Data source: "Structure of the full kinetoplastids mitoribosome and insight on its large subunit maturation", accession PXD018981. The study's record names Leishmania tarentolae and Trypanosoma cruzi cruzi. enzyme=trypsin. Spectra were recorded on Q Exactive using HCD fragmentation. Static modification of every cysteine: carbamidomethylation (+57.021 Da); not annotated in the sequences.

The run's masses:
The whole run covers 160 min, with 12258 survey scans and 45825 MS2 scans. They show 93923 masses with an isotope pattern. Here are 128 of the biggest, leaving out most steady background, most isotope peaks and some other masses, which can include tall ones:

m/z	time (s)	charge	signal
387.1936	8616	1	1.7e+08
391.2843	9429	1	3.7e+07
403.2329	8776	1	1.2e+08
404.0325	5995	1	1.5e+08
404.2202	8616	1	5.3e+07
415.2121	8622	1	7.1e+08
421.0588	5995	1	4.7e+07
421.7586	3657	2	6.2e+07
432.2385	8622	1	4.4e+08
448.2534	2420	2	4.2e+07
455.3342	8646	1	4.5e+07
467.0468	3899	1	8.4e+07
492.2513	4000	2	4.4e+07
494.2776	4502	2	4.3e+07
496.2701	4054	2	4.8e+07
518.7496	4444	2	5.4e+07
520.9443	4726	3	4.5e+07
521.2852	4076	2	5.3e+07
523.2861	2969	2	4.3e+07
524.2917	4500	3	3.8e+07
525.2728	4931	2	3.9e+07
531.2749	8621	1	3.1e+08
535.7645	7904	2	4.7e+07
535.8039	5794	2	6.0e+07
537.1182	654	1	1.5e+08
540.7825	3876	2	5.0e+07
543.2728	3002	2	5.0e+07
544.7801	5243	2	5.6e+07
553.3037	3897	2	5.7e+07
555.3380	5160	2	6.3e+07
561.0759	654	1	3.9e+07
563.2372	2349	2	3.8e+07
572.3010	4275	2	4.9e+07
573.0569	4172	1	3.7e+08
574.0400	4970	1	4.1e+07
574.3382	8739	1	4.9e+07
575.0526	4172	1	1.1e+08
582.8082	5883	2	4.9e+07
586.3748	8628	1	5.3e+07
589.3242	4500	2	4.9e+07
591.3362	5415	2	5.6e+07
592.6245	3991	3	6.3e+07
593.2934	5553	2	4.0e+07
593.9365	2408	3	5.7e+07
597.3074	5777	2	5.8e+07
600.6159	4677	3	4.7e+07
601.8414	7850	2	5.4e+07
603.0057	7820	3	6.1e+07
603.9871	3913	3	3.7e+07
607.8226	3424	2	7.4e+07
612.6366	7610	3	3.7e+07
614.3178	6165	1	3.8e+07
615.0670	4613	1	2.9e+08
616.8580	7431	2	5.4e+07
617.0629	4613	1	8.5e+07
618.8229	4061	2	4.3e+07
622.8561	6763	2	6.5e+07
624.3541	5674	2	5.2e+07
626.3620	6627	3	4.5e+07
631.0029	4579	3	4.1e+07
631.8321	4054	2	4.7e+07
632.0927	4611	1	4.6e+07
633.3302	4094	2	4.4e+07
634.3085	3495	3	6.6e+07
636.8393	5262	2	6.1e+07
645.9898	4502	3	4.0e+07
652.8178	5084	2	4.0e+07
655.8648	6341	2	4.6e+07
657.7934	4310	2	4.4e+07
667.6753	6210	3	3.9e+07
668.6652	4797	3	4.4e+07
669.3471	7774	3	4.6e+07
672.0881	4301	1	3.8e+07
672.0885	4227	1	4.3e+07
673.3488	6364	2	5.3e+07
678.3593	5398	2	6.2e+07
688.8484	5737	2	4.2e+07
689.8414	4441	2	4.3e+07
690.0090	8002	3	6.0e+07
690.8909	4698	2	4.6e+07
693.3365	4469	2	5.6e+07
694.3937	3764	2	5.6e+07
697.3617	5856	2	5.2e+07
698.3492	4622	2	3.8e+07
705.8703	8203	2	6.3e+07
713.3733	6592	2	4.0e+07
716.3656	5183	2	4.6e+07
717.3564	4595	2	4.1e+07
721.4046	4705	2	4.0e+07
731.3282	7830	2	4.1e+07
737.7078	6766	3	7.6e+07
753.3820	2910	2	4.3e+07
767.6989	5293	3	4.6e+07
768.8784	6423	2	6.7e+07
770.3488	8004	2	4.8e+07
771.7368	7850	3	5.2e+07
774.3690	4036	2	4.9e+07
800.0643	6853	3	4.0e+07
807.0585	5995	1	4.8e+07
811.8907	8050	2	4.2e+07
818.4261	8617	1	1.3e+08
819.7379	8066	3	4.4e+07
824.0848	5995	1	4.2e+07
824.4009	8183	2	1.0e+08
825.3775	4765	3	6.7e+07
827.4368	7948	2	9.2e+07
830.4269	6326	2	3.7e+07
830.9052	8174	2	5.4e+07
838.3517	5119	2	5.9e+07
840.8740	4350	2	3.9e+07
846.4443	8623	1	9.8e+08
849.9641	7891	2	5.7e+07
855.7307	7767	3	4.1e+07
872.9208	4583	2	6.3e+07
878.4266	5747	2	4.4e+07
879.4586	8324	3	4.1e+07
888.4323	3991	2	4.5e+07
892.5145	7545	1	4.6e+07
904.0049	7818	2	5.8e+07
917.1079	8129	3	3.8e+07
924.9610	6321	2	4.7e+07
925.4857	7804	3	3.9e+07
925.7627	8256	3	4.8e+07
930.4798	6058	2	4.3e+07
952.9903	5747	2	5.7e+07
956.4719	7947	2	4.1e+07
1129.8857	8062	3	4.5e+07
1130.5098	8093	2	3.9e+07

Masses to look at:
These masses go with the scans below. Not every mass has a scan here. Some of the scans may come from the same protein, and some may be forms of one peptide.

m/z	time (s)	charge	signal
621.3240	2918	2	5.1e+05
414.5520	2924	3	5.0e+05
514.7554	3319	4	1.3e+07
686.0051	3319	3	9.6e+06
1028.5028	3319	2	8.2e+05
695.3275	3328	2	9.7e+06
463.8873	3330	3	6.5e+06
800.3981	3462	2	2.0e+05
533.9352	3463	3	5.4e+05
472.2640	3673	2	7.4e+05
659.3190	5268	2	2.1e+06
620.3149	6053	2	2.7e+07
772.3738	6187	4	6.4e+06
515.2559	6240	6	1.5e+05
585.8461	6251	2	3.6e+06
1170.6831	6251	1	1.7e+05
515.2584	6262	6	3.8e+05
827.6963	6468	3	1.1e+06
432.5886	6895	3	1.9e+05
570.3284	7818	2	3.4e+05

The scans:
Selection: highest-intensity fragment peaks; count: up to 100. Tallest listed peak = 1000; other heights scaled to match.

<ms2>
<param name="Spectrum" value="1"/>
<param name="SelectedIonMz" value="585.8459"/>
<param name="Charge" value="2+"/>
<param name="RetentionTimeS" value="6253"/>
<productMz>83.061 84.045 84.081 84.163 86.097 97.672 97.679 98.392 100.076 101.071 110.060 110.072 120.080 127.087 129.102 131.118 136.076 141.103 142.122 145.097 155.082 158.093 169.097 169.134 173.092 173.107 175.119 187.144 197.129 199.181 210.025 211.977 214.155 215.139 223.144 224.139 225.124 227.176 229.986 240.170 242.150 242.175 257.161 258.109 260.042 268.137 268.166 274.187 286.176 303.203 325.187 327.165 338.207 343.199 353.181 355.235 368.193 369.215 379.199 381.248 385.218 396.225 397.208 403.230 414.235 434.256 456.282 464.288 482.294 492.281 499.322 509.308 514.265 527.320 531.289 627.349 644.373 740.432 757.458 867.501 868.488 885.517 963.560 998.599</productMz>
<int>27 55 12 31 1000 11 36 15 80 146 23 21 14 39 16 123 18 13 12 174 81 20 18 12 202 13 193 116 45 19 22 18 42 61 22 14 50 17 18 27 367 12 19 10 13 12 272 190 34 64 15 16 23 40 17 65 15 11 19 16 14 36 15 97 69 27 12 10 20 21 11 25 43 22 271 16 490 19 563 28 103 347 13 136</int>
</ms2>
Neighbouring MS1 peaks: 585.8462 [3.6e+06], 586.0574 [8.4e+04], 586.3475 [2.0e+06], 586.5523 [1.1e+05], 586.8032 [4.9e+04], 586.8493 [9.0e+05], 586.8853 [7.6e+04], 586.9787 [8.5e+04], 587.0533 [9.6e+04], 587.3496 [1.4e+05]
Ions assigned: Imm-L/I = 86.10; y6 = 757.46; y5 = 644.37; int. LQ = 242.15; y7 = 885.52; b3-H2O = 268.17; y4 = 531.29; b2 = 173.09; y1 = 175.12; y2 = 274.19; a2 = 145.10; Imm-Q = 101.07; y8 = 998.60; int. TL-CO = 187.14; y7-NH3 = 868.49; y3 = 403.23; b2-H2O = 155.08; b4 = 414.24; int. LQL = 355.24; int. TL = 215.14; Imm-E-H2O = 84.05; int. TL-H2O = 197.13; y4-NH3 = 514.27; int. LQ-CO = 214.16; int. TLQ = 343.20; b4-H2O = 396.23; b3 = 286.18; y7-H2O = 867.50; y7-H2O 2+ = 434.26; b5-H2O = 509.31; b5 = 527.32; y1-NH3 = 158.09; y6-NH3 = 740.43; int. LL-CO = 199.18; y2-NH3 = 257.16; int. LL = 227.18; y5-NH3 = 627.35; b4-NH3 = 397.21; int. TLQ-H2O = 325.19; y3-H2O = 385.22; int. TLQL = 456.28; a5 = 499.32; int. QE = 258.11
Interpretation: ATLQLLQEVR
Est. probability: 0.99
Source protein: Enoyl-CoA hydratase/isomerase domain-containing protein (LtaPh_3633800, A0A640KUU3)

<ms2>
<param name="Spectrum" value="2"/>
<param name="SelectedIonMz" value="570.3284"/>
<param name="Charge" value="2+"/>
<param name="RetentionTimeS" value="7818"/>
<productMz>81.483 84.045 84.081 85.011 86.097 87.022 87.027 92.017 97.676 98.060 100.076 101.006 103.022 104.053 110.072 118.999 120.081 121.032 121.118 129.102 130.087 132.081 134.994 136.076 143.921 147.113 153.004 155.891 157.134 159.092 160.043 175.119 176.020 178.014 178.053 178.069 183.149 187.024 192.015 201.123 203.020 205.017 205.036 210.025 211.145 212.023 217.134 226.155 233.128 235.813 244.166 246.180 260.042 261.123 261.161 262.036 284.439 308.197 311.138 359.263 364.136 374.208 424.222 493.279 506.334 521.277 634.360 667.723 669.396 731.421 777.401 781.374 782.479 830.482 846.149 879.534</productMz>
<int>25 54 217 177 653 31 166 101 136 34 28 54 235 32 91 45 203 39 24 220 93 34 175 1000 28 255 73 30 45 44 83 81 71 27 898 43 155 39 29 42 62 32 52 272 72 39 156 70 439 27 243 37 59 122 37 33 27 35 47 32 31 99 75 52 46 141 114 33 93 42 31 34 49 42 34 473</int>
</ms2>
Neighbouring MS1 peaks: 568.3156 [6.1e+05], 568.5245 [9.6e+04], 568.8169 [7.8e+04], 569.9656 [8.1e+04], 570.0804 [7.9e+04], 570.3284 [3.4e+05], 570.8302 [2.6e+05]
Ions assigned: Imm-Y = 136.08; Imm-L/I = 86.10; y7 = 879.53; a2 = 233.13; y1 = 147.11; y1-H2O = 129.10; Imm-K-NH3 = 84.08; Imm-F = 120.08; int. PIYF = 521.28; b2 = 261.12; int. PIYFL = 634.36; int. PIY = 374.21; y1-NH3 = 130.09; y5 = 669.40; int. IYF = 424.22; y6 = 782.48; y4 = 506.33; y2 = 246.18; int. PPI = 308.20; y3 = 359.26
Interpretation: YPPIYFLVK
Est. probability: 0.50
Not ruled out: YPPIYFIVK (prob. 0.50)
Source protein: Enoyl-CoA hydratase/isomerase domain-containing protein (LtaPh_3633800, A0A640KUU3)

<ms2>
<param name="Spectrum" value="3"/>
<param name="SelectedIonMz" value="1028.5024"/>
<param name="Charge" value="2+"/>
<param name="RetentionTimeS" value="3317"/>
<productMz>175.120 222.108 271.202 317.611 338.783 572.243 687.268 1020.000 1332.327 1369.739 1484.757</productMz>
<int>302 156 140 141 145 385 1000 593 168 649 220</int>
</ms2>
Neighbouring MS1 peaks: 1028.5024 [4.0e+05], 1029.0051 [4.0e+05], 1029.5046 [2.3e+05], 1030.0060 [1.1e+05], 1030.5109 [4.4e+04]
Ions assigned: b6 = 687.27; y12 = 1369.74; p-NH3 2+ = 1020.00; b5 = 572.24; y1 = 175.12; y13 = 1484.76
Interpretation: DANRDDKNVLMHTASVNR
Est. probability: 0.60
Source protein: Enoyl-CoA hydratase/isomerase domain-containing protein (LtaPh_3633800, A0A640KUU3), if the peptide is right

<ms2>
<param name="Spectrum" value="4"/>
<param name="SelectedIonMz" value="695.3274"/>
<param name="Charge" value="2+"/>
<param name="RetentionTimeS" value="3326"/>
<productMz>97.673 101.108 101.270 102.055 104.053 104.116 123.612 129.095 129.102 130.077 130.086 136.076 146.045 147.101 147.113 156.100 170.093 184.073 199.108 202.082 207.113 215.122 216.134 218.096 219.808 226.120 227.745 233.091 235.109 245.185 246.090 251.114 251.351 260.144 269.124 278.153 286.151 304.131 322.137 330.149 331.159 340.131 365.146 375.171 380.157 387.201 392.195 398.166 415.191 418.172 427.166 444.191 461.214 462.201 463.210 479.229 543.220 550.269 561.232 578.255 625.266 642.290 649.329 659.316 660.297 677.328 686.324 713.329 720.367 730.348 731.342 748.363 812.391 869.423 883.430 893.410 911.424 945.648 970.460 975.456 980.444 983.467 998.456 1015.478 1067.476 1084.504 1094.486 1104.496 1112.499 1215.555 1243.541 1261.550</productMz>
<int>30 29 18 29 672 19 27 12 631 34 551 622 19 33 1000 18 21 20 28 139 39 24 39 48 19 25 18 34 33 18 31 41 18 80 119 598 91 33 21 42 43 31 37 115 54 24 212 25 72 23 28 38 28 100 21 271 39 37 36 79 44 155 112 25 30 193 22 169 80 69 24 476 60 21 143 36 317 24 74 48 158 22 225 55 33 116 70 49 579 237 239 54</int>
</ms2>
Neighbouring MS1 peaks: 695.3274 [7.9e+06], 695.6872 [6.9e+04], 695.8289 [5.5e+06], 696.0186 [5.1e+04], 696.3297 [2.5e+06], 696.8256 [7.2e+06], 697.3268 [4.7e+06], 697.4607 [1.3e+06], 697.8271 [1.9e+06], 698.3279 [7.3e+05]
Ions assigned: y1 = 147.11; Imm-M = 104.05; y1-H2O = 129.10; Imm-Y = 136.08; y2 = 278.15; b9 = 1112.50; y1-NH3 = 130.09; b6 = 748.36; b7 = 911.42; y4 = 479.23; b10 = 1243.54; b8 = 998.46; y3 = 392.20; b5 = 677.33; y6 = 713.33; b8-H2O = 980.44; y5 = 642.29; a7 = 883.43; int. SN = 202.08; b2-NH3 = 269.12; a9 = 1084.50; y3-NH3 = 375.17; a5 = 649.33; y4-NH3 = 462.20; b2 = 286.15; a6 = 720.37; y2-H2O = 260.14; b4 = 578.26; a8 = 970.46; b3 = 415.19; b9-H2O = 1094.49; b6-H2O = 730.35; y7 = 812.39; y9 = 1104.50; int. NM-CO = 218.10; y8 = 975.46; y5-NH3 = 625.27; int. AY-CO = 207.11; int. YSN = 365.15; b4-NH3 = 561.23; b7-H2O = 893.41; int. AYS-H2O = 304.13; int. AY = 235.11; int. NM = 246.09; b5-NH3 = 660.30; a1 = 102.06; Imm-K = 101.11; y4-H2O = 461.21; b5-H2O = 659.32; b3-NH3 = 398.17; b6-NH3 = 731.34; a3 = 387.20; p-H2O 2+ = 686.32; int. AYS = 322.14; int. SN-H2O = 184.07
Interpretation: EREYVAYSNMK
Est. probability: 0.99
Source protein: Enoyl-CoA hydratase/isomerase domain-containing protein (LtaPh_3633800, A0A640KUU3)

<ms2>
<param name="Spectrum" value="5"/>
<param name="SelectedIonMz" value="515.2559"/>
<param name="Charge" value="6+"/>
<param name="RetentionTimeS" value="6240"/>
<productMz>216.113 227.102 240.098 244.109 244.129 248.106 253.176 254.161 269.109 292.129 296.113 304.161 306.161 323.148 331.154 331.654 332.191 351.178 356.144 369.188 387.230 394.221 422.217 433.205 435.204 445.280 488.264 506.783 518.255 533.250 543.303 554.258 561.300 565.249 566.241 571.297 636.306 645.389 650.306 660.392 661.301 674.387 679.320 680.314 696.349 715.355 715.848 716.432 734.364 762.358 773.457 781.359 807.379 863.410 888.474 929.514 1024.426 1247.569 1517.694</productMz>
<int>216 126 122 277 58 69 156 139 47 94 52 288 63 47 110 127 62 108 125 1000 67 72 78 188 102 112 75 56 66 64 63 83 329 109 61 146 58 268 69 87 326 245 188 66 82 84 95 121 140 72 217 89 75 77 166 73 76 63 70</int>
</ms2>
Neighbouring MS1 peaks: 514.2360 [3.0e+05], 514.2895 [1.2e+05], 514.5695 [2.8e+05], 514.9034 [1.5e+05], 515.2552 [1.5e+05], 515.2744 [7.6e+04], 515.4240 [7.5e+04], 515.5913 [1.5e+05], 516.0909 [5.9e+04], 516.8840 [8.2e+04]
Ions assigned: b3 = 369.19; y4 = 561.30; b5-H2O = 661.30; y2 = 304.16; y5 = 674.39; y6 = 773.46; b5 = 679.32; y3 = 433.21; y7 = 888.47; b2 = 254.16; b5-NH3 2+ = 331.65; int. PE = 227.10; int. PEE = 356.14; b5-H2O 2+ = 331.15; b3-H2O = 351.18; int. YQ = 292.13; y11 2+ = 715.36; int. VGQH = 422.22; b6 = 807.38; y6 2+ = 387.23; int. DK = 244.13; int. GQH = 323.15
Interpretation: RPDFYQVGQHVDKSPEEWDVIKEER
Est. probability: 0.90
Source protein: Enoyl-CoA hydratase/isomerase domain-containing protein (LtaPh_3633800, A0A640KUU3)

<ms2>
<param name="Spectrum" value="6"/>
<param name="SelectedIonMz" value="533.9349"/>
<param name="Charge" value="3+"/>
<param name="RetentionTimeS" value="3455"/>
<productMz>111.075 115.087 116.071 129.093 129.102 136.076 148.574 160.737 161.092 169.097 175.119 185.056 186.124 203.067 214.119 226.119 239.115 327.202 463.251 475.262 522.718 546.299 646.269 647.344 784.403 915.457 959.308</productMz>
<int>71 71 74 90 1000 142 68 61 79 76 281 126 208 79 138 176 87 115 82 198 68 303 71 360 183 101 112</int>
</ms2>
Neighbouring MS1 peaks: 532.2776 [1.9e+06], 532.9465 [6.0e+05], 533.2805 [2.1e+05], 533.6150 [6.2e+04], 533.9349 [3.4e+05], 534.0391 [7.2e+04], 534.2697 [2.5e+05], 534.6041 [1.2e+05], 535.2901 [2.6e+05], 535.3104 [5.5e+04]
Ions assigned: y6 = 647.34; y5 = 546.30; y1 = 175.12; y4 = 475.26; y7 = 784.40; int. NVL = 327.20; y8 = 915.46; a2 = 203.07
Interpretation: DDKNVLMHTASVNR
Est. probability: 0.90
Source protein: Enoyl-CoA hydratase/isomerase domain-containing protein (LtaPh_3633800, A0A640KUU3)

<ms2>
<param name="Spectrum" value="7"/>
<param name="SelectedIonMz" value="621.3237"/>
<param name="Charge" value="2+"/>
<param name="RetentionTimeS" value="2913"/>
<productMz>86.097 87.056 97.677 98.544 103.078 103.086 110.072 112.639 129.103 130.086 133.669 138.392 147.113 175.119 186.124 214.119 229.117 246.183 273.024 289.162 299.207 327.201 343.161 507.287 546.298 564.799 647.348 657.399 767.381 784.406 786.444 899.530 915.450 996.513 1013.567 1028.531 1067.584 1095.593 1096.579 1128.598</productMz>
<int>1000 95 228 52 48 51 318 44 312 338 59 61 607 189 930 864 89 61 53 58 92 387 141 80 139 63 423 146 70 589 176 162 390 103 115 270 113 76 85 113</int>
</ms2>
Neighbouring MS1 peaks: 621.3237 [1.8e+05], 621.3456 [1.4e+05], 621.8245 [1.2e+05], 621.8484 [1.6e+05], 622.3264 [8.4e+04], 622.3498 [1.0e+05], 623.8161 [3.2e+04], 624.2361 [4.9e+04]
Against scan 6, this peptide measures about 358.15 Da lighter. Recurring here: that scan's y1, y5, y6, y7 and y8.
Ions assigned: Imm-L/I = 86.10; a2 = 186.12; b2 = 214.12; y7 = 784.41; y6 = 647.35; y8 = 915.45; b3 = 327.20; Imm-H = 110.07; y9 = 1028.53; y1 = 175.12; y5 = 546.30; a1 = 87.06; a3 = 299.21; b7 = 767.38; y2 = 289.16
Interpretation: NVLMHTASVNR
Est. probability: 0.99
Source protein: Enoyl-CoA hydratase/isomerase domain-containing protein (LtaPh_3633800, A0A640KUU3)

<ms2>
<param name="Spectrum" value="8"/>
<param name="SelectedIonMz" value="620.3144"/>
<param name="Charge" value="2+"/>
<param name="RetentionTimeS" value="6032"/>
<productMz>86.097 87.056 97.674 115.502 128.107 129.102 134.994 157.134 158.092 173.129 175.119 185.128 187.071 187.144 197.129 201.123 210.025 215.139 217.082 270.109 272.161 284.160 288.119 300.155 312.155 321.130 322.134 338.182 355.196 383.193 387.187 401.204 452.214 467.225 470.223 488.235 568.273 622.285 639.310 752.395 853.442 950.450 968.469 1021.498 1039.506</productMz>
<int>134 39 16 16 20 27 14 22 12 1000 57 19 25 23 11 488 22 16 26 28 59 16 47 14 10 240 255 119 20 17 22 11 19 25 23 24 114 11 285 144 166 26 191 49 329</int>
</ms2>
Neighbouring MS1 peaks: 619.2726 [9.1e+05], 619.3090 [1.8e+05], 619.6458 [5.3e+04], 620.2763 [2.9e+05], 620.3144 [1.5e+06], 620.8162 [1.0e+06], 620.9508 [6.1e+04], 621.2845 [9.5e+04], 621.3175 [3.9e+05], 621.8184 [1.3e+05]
Ions assigned: a2 = 173.13; b2 = 201.12; y9 = 1039.51; y5 = 639.31; y8 = 968.47; y7 = 853.44; y6 = 752.40; Imm-L/I = 86.10; y2 = 338.18; y4 = 568.27; b3 = 272.16; y1 = 175.12; y9-H2O = 1021.50; int. ADT = 288.12; int. ADT-H2O = 270.11; y8-H2O = 950.45; int. DT = 217.08; y3 = 467.23; int. AD = 187.07; b5 = 488.24; b5-H2O = 470.22; int. TL-CO = 187.14; b4 = 387.19; int. LA-CO = 157.13; int. LA = 185.13; int. TL = 215.14; int. LAD = 300.16; y1-NH3 = 158.09; int. TL-H2O = 197.13; int. LADT = 401.20; y5-NH3 = 622.29
Interpretation: SLADTLATEYR
Est. probability: 0.99
Source protein: Enoyl-CoA hydratase/isomerase domain-containing protein (LtaPh_3633800, A0A640KUU3)

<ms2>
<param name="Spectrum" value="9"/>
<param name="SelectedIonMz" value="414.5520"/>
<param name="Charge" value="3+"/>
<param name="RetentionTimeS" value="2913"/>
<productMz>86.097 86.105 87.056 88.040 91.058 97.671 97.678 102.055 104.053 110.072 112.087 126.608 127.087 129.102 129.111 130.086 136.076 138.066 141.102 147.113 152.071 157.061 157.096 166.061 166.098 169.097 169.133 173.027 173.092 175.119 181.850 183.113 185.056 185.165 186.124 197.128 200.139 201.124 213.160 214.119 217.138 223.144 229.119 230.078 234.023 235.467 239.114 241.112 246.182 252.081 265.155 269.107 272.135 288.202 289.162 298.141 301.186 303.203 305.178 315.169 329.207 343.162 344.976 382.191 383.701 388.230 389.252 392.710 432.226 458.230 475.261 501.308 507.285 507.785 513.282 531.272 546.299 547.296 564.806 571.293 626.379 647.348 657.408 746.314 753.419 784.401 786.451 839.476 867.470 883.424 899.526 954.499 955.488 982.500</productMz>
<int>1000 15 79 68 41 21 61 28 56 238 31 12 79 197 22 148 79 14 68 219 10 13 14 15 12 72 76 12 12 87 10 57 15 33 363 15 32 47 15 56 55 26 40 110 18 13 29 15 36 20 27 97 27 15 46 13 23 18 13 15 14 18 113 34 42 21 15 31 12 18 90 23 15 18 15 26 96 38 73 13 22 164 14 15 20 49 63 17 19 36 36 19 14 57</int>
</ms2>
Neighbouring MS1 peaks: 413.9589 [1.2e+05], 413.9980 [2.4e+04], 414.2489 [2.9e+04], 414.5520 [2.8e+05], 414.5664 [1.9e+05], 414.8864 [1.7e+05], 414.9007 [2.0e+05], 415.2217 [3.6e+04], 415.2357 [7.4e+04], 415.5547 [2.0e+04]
Same neutral mass as scan 7, in a different charge state and at about the same time. Recurring here: scan 7's b2, y1, y2, y5, y6 and y7.
Ions assigned: Imm-L/I = 86.10; a2 = 186.12; Imm-H = 110.07; y6 = 647.35; int. MH = 269.11; y5 = 546.30; y4 = 475.26; y1 = 175.12; a1 = 87.06; b2 = 214.12; Imm-M = 104.05; y7 = 784.40; y2 = 289.16; y7-H2O 2+ = 383.70; int. LMH = 382.19; int. VL-CO = 185.17; y7 2+ = 392.71; Imm-R-NH3 = 112.09; int. HT = 239.11; y2-NH3 = 272.14; y3 = 388.23; y8 2+ = 458.23; int. VL = 213.16; int. MH-CO = 241.11; y6-H2O 2+ = 315.17; int. TA = 173.09
Interpretation: NVLMHTASVNR
Est. probability: 0.99
Source protein: Enoyl-CoA hydratase/isomerase domain-containing protein (LtaPh_3633800, A0A640KUU3)

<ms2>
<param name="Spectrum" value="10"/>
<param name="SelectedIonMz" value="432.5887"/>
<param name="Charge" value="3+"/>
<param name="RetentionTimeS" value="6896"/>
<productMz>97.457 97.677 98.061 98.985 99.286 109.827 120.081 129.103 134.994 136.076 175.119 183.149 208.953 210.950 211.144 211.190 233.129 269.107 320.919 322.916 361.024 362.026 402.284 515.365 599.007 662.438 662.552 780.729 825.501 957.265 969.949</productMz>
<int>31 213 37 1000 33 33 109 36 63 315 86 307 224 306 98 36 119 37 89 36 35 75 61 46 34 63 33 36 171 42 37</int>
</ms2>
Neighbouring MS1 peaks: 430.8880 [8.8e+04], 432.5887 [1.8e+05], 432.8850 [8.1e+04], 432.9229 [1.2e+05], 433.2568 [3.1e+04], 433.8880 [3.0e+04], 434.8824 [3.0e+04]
Ions assigned: Imm-Y = 136.08; y6 = 825.50; a2 = 233.13; Imm-F = 120.08; y1 = 175.12; y5 = 662.44; y3 = 402.28; y4 = 515.37
Interpretation: YPPIYFLVKR
Est. probability: 0.50
Not ruled out: YPPIYFIVKR (prob. 0.50)
Source protein: Enoyl-CoA hydratase/isomerase domain-containing protein (LtaPh_3633800, A0A640KUU3)

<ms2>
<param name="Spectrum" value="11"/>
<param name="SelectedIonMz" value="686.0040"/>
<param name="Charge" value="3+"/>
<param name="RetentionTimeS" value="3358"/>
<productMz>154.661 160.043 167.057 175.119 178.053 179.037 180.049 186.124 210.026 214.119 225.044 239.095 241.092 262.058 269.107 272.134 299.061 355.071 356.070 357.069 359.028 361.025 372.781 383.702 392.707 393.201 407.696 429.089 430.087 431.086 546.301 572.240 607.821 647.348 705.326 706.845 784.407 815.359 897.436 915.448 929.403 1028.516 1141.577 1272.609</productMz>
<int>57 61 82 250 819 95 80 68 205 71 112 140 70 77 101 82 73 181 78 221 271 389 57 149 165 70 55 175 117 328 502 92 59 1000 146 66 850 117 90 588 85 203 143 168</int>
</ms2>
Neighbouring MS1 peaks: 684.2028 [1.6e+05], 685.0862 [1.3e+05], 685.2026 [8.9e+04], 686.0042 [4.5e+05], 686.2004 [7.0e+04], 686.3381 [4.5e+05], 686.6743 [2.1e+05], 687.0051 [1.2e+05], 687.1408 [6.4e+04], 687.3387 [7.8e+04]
Relative to scan 6, this peptide measures about 456.21 Da heavier. The peaks in common include that scan's y1, y5, y6, y7 and y8.
Ions assigned: y6 = 647.35; y7 = 784.41; y8 = 915.45; y5 = 546.30; y1 = 175.12; y9 = 1028.52; b11 = 1272.61; y7 2+ = 392.71; y7-H2O 2+ = 383.70; b12 2+ = 705.33; b10 = 1141.58; b7 = 815.36; int. MH = 269.11; b5 = 572.24; y8-H2O = 897.44; b8 = 929.40; y2-NH3 = 272.13; int. NV = 214.12; int. NV-CO = 186.12
Interpretation: DANRDDKNVLMHTASVNR
Est. probability: 0.99
Source protein: Enoyl-CoA hydratase/isomerase domain-containing protein (LtaPh_3633800, A0A640KUU3)

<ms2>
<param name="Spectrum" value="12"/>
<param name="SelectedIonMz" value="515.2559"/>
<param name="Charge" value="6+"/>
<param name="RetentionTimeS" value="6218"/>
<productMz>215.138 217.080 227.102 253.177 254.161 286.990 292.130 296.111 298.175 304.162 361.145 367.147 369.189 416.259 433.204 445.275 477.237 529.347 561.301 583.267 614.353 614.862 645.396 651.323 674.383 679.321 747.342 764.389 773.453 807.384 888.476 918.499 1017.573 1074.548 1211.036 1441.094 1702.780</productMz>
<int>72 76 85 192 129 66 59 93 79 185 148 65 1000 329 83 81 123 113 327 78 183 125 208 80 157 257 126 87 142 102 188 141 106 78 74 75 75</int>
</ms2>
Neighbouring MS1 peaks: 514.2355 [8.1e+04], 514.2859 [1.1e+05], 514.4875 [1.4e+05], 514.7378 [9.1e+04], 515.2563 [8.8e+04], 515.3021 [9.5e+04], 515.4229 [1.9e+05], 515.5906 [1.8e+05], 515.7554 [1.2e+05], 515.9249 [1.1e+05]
The same precursor as scan 5 and at about the same time. Shared peaks include that scan's b5, b6, y2, y3, y4, y5, y6 and y7.
Ions assigned: b3 = 369.19; y4 = 561.30; b5 = 679.32; y7 = 888.48; y2 = 304.16; y5 = 674.38; y6 = 773.45; b2 = 254.16; y11 3+ = 477.24; b6 = 807.38; int. PE = 227.10; y3 = 433.20; a5 = 651.32; y8 = 1074.55; int. YQ = 292.13
Interpretation: RPDFYQVGQHVDKSPEEWDVIKEER
Est. probability: 0.99
Source protein: Enoyl-CoA hydratase/isomerase domain-containing protein (LtaPh_3633800, A0A640KUU3)

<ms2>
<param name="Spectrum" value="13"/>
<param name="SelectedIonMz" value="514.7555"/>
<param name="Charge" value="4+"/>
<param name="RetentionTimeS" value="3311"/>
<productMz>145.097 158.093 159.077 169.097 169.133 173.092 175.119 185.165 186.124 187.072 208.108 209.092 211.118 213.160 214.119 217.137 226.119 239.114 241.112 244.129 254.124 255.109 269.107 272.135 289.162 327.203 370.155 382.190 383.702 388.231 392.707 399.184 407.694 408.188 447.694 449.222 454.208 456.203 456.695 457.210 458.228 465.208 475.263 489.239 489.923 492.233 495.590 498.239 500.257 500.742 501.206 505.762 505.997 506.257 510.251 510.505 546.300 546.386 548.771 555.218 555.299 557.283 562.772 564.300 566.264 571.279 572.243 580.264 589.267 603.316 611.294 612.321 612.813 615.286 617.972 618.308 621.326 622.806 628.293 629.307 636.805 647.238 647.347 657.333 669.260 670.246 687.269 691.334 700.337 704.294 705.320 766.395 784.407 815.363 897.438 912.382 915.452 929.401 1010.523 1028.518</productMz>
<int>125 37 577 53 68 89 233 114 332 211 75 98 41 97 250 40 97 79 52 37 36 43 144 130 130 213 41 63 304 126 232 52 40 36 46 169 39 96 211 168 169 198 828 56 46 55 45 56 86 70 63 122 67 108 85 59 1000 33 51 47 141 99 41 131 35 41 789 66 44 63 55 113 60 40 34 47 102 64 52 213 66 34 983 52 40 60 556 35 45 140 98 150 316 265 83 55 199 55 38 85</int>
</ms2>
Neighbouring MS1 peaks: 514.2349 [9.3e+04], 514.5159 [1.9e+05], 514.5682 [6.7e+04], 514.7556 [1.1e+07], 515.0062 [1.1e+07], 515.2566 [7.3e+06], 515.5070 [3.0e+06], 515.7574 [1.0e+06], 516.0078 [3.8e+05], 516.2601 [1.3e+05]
Same neutral mass as scan 11, in a different charge state. The peaks in common include that scan's b7, b8, y1, y5, y6, y7, y7 2+ and y8.
Ions assigned: y5 = 546.30; y6 = 647.35; y4 = 475.26; b5 = 572.24; a2 = 159.08; b6 = 687.27; int. NV-CO = 186.12; y7 = 784.41; y7-H2O 2+ = 383.70; b7 = 815.36; int. NV = 214.12; y1 = 175.12; y7 2+ = 392.71; int. NVL = 327.20; b2 = 187.07; b8-NH3 2+ = 456.70; y8 = 915.45; b8 2+ = 465.21; y8-H2O 2+ = 449.22; y8 2+ = 458.23; y7-H2O = 766.40; int. MH = 269.11; y10-H2O 2+ = 555.30; y10 2+ = 564.30; y2 = 289.16; y2-NH3 = 272.14; y3 = 388.23; int. TA-CO = 145.10; y9-H2O 2+ = 505.76; int. VL-CO = 185.17; y11-H2O 2+ = 612.32; y9-NH3 2+ = 506.26; y11 2+ = 621.33; int. VL = 213.16; b8-H2O 2+ = 456.20; int. TA = 173.09; p-H2O 4+ = 510.25; y8-H2O = 897.44; int. HT = 239.11; b11 2+ = 636.81; int. NRDD = 501.21; int. LMH = 382.19; y11-NH3 2+ = 612.81; b6-NH3 = 670.25; p-H2O 4+ iso1 = 510.51; b8-NH3 = 912.38; b8 = 929.40; b11-NH3 2+ = 628.29; int. MH-CO = 241.11; b7-H2O 2+ = 399.18; b5-NH3 = 555.22; y13 3+ = 495.59; b10 2+ = 571.28; int. HT-CO = 211.12; int. MHT = 370.16; b10-NH3 2+ = 562.77; b6-H2O = 669.26; y9-H2O = 1010.52; int. DK = 244.13; y1-NH3 = 158.09; b7 2+ = 408.19
Interpretation: DANRDDKNVLMHTASVNR
Est. probability: 0.99
Source protein: Enoyl-CoA hydratase/isomerase domain-containing protein (LtaPh_3633800, A0A640KUU3)

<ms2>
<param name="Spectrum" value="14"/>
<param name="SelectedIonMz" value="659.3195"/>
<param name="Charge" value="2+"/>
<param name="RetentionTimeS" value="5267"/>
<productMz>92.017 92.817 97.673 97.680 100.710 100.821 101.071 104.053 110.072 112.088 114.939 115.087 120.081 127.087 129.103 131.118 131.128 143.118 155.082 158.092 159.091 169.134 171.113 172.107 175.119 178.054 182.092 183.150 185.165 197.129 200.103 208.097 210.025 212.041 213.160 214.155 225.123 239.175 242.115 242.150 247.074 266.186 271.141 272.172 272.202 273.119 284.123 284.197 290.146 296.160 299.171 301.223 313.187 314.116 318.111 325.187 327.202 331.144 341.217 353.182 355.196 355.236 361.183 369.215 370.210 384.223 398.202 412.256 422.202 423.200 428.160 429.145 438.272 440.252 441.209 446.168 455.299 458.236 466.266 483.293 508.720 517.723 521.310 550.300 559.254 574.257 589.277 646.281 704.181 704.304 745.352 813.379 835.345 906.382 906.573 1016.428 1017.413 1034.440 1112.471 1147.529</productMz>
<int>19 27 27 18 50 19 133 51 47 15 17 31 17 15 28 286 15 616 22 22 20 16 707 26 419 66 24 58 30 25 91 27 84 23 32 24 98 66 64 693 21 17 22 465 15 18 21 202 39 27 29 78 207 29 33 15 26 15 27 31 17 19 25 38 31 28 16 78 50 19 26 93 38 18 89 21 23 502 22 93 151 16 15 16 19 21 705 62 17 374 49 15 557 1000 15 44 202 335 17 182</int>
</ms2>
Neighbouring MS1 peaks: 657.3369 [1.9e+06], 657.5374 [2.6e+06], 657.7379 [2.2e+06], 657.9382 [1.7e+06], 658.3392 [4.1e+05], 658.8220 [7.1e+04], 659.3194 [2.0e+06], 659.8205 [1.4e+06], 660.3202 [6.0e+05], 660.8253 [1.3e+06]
Ions assigned: y8 = 906.38; b2 = 171.11; y5 = 589.28; int. LQ = 242.15; a2 = 143.12; y7 = 835.35; y4 = 458.24; y1 = 175.12; y6 = 704.30; y9 = 1034.44; int. LQA = 313.19; b3 = 284.20; y9-NH3 = 1017.41; y10 = 1147.53; y9-H2O 2+ = 508.72; Imm-Q = 101.07; b5 = 483.29; int. QA = 200.10; y4-NH3 = 441.21; b4 = 412.26; Imm-M = 104.05; y9-H2O = 1016.43; y2 = 290.15; int. AMD = 318.11; int. VL = 213.16; int. VL-CO = 185.17; int. VLQ = 341.22; int. QA-CO = 172.11; y3 = 361.18; int. LQ-CO = 214.16; a5 = 455.30; b5-NH3 = 466.27; y1-NH3 = 158.09; int. PAD = 284.12; int. MD = 247.07; int. QAMD = 446.17; y2-NH3 = 273.12; b3-H2O = 266.19; y9 2+ = 517.72; int. QAM = 331.14; Imm-R-NH3 = 112.09
Interpretation: AVLQAMDMPADR
Est. probability: 0.99
Source protein: Enoyl-CoA hydratase/isomerase domain-containing protein (LtaPh_3633800, A0A640KUU3)

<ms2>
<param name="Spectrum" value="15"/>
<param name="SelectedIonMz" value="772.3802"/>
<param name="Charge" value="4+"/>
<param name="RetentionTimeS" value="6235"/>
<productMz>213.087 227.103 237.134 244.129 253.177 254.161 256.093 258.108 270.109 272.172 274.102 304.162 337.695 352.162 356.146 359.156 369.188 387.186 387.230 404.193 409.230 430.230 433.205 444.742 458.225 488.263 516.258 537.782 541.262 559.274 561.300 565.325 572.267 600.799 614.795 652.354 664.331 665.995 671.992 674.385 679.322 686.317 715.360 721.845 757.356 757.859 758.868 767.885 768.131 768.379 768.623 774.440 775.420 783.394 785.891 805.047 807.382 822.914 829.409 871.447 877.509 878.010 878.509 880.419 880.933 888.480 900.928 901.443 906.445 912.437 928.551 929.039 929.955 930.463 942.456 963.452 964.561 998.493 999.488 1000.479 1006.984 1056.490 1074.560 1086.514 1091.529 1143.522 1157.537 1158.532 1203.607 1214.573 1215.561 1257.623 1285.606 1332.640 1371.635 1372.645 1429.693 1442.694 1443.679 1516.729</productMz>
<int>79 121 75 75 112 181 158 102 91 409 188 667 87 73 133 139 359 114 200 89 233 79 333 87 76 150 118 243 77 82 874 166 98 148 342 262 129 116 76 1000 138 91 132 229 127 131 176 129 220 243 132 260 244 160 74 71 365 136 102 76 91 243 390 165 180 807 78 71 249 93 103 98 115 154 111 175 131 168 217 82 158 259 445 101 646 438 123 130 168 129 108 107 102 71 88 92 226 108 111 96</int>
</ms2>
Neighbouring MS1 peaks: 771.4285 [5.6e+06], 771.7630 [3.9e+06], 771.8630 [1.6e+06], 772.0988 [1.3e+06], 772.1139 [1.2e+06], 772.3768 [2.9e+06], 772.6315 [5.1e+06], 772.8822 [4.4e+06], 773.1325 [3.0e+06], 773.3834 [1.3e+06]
The same neutral mass as scan 5, in a different charge state and at about the same time. Recurring here: scan 5's b6, y2, y3, y4, y5, y6 2+, y7 and y11 2+.
Ions assigned: y5 = 674.39; y4 = 561.30; y7 = 888.48; y2 = 304.16; b9 = 1091.53; y8 = 1074.56; b6 = 807.38; b3 = 369.19; b10 2+ = 614.80; y3 = 433.21; b7 = 906.45; p-NH3 4+ iso1 = 768.38; y8 2+ = 537.78; b12 2+ = 721.85; y11 = 1429.69; p-NH3 4+ = 768.13; y6 2+ = 387.23; b2 = 254.16; y12 2+ = 758.87; y16 2+ = 998.49; y9 = 1203.61; y14 2+ = 880.42; b17 2+ = 1006.98; y15 2+ iso1 = 930.46; a4 = 488.26; b5 = 679.32; y13 2+ = 822.91; int. PEE = 356.15; y11 2+ = 715.36; p-NH3 4+ iso2 = 768.62; b11 2+ = 664.33; p-H2O 4+ = 767.89; b19 2+ = 1157.54; int. PE = 227.10; b4 = 516.26; y16 3+ = 666.00; y15 2+ = 929.96; int. KEE = 387.19; b16 2+ = 942.46; b12 = 1442.69; b14 2+ = 829.41; y12 = 1516.73; b6 2+ = 404.19; y5 2+ = 337.70; y7 2+ = 444.74; int. VDKS = 430.23; int. PD = 213.09; y7-NH3 = 871.45; int. DK = 244.13; b2-NH3 = 237.13; b13 2+ = 785.89; b3-NH3 = 352.16; b20 3+ = 805.05; y10 = 1332.64
Interpretation: RPDFYQVGQHVDKSPEEWDVIKEER
Est. probability: 0.99
Source protein: Enoyl-CoA hydratase/isomerase domain-containing protein (LtaPh_3633800, A0A640KUU3)

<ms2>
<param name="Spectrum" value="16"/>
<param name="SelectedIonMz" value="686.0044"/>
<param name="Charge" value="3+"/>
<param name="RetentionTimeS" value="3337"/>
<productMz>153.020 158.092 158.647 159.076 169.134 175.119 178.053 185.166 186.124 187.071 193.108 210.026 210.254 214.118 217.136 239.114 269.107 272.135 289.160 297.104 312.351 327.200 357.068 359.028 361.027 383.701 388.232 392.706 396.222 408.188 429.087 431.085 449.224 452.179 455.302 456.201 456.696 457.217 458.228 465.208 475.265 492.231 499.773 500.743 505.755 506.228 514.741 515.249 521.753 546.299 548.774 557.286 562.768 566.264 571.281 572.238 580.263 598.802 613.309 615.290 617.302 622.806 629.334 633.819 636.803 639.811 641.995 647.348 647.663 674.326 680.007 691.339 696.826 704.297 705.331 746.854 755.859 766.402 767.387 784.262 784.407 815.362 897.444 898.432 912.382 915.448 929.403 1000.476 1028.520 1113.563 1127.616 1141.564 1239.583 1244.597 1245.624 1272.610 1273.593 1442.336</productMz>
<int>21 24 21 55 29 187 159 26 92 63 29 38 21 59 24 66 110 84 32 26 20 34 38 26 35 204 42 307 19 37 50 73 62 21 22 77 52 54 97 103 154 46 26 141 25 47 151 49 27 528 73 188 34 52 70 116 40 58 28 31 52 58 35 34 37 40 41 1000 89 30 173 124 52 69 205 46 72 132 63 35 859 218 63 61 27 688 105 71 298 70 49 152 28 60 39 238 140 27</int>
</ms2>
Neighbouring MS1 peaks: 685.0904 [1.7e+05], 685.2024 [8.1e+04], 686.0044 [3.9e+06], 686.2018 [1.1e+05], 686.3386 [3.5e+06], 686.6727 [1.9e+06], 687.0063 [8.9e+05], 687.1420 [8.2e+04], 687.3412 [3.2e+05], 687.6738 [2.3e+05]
Same precursor as scan 11 and at about the same time. Shared peaks include scan 11's b12 2+, y1, y5, y6, y7, y7 2+, y8 and y9.
Ions assigned: y6 = 647.35; y7 = 784.41; y8 = 915.45; y5 = 546.30; y7 2+ = 392.71; y9 = 1028.52; b11 = 1272.61; b7 = 815.36; b12 2+ = 705.33; y7-H2O 2+ = 383.70; y1 = 175.12; p-H2O 3+ = 680.01; y4 = 475.27; b10 = 1141.56; b9 2+ = 514.74; y7-H2O = 766.40; b5 = 572.24; int. MH = 269.11; b8 = 929.40; b8 2+ = 465.21; y8 2+ = 458.23; int. NV-CO = 186.12; y17 3+ = 647.66; y2-NH3 = 272.14; b8-H2O 2+ = 456.20; b13 2+ = 755.86; a10 = 1113.56; b10 2+ = 571.28; int. HT = 239.11; y7-NH3 = 767.39; b2 = 187.07; y8-H2O = 897.44; y8-H2O 2+ = 449.22; y8-NH3 = 898.43; int. NV = 214.12; a2 = 159.08; b4 = 457.22; b8-NH3 2+ = 456.70; b12-NH3 2+ = 696.83; y10 = 1127.62; b9-NH3 2+ = 506.23; b13-H2O 2+ = 746.85; y3 = 388.23; b7 2+ = 408.19; b11 2+ = 636.80; y6-H2O = 629.33; int. NVL = 327.20; b10-NH3 2+ = 562.77; y2 = 289.16; b8-NH3 = 912.38; y9-H2O 2+ = 505.76; y1-NH3 = 158.09; int. KNVL = 455.30
Interpretation: DANRDDKNVLMHTASVNR
Est. probability: 0.99
Source protein: Enoyl-CoA hydratase/isomerase domain-containing protein (LtaPh_3633800, A0A640KUU3)

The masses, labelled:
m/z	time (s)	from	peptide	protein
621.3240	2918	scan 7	NVLMHTASVNR	Enoyl-CoA hydratase/isomerase domain-containing protein (A0A640KUU3)
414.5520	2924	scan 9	NVLMHTASVNR	Enoyl-CoA hydratase/isomerase domain-containing protein (A0A640KUU3)
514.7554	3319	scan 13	DANRDDKNVLMHTASVNR	Enoyl-CoA hydratase/isomerase domain-containing protein (A0A640KUU3)
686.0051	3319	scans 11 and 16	DANRDDKNVLMHTASVNR	Enoyl-CoA hydratase/isomerase domain-containing protein (A0A640KUU3)
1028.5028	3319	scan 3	DANRDDKNVLMHTASVNR (uncertain)	Enoyl-CoA hydratase/isomerase domain-containing protein (A0A640KUU3), if the peptide is right
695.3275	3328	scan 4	EREYVAYSNMK	Enoyl-CoA hydratase/isomerase domain-containing protein (A0A640KUU3)
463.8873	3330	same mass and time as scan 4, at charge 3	EREYVAYSNMK	Enoyl-CoA hydratase/isomerase domain-containing protein (A0A640KUU3)
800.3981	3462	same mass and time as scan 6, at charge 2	DDKNVLMHTASVNR	Enoyl-CoA hydratase/isomerase domain-containing protein (A0A640KUU3)
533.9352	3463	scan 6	DDKNVLMHTASVNR	Enoyl-CoA hydratase/isomerase domain-containing protein (A0A640KUU3)
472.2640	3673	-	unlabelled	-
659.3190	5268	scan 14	AVLQAMDMPADR	Enoyl-CoA hydratase/isomerase domain-containing protein (A0A640KUU3)
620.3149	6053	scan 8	SLADTLATEYR	Enoyl-CoA hydratase/isomerase domain-containing protein (A0A640KUU3)
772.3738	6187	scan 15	RPDFYQVGQHVDKSPEEWDVIKEER	Enoyl-CoA hydratase/isomerase domain-containing protein (A0A640KUU3)
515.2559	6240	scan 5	RPDFYQVGQHVDKSPEEWDVIKEER	Enoyl-CoA hydratase/isomerase domain-containing protein (A0A640KUU3)
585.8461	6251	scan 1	ATLQLLQEVR	Enoyl-CoA hydratase/isomerase domain-containing protein (A0A640KUU3)
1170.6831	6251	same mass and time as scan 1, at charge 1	ATLQLLQEVR	Enoyl-CoA hydratase/isomerase domain-containing protein (A0A640KUU3)
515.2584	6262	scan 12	RPDFYQVGQHVDKSPEEWDVIKEER	Enoyl-CoA hydratase/isomerase domain-containing protein (A0A640KUU3)
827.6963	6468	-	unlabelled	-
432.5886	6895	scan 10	YPPIYFLVKR (I or L uncertain)	Enoyl-CoA hydratase/isomerase domain-containing protein (A0A640KUU3)
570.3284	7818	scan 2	YPPIYFLVK (I or L uncertain)	Enoyl-CoA hydratase/isomerase domain-containing protein (A0A640KUU3)

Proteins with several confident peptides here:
- Scans 1, 2, 4, 5, 6, 7, 8, 9, 10, 11, 12, 13, 14, 15 and 16: 10 peptides of Enoyl-CoA hydratase/isomerase domain-containing protein (LtaPh_3633800, A0A640KUU3). These scans cover residues 636-646, 686-703, 707-718, 759-768, 794-803, 813-823 and 831-855 of its 1170 residues. Scan 3 may belong here too.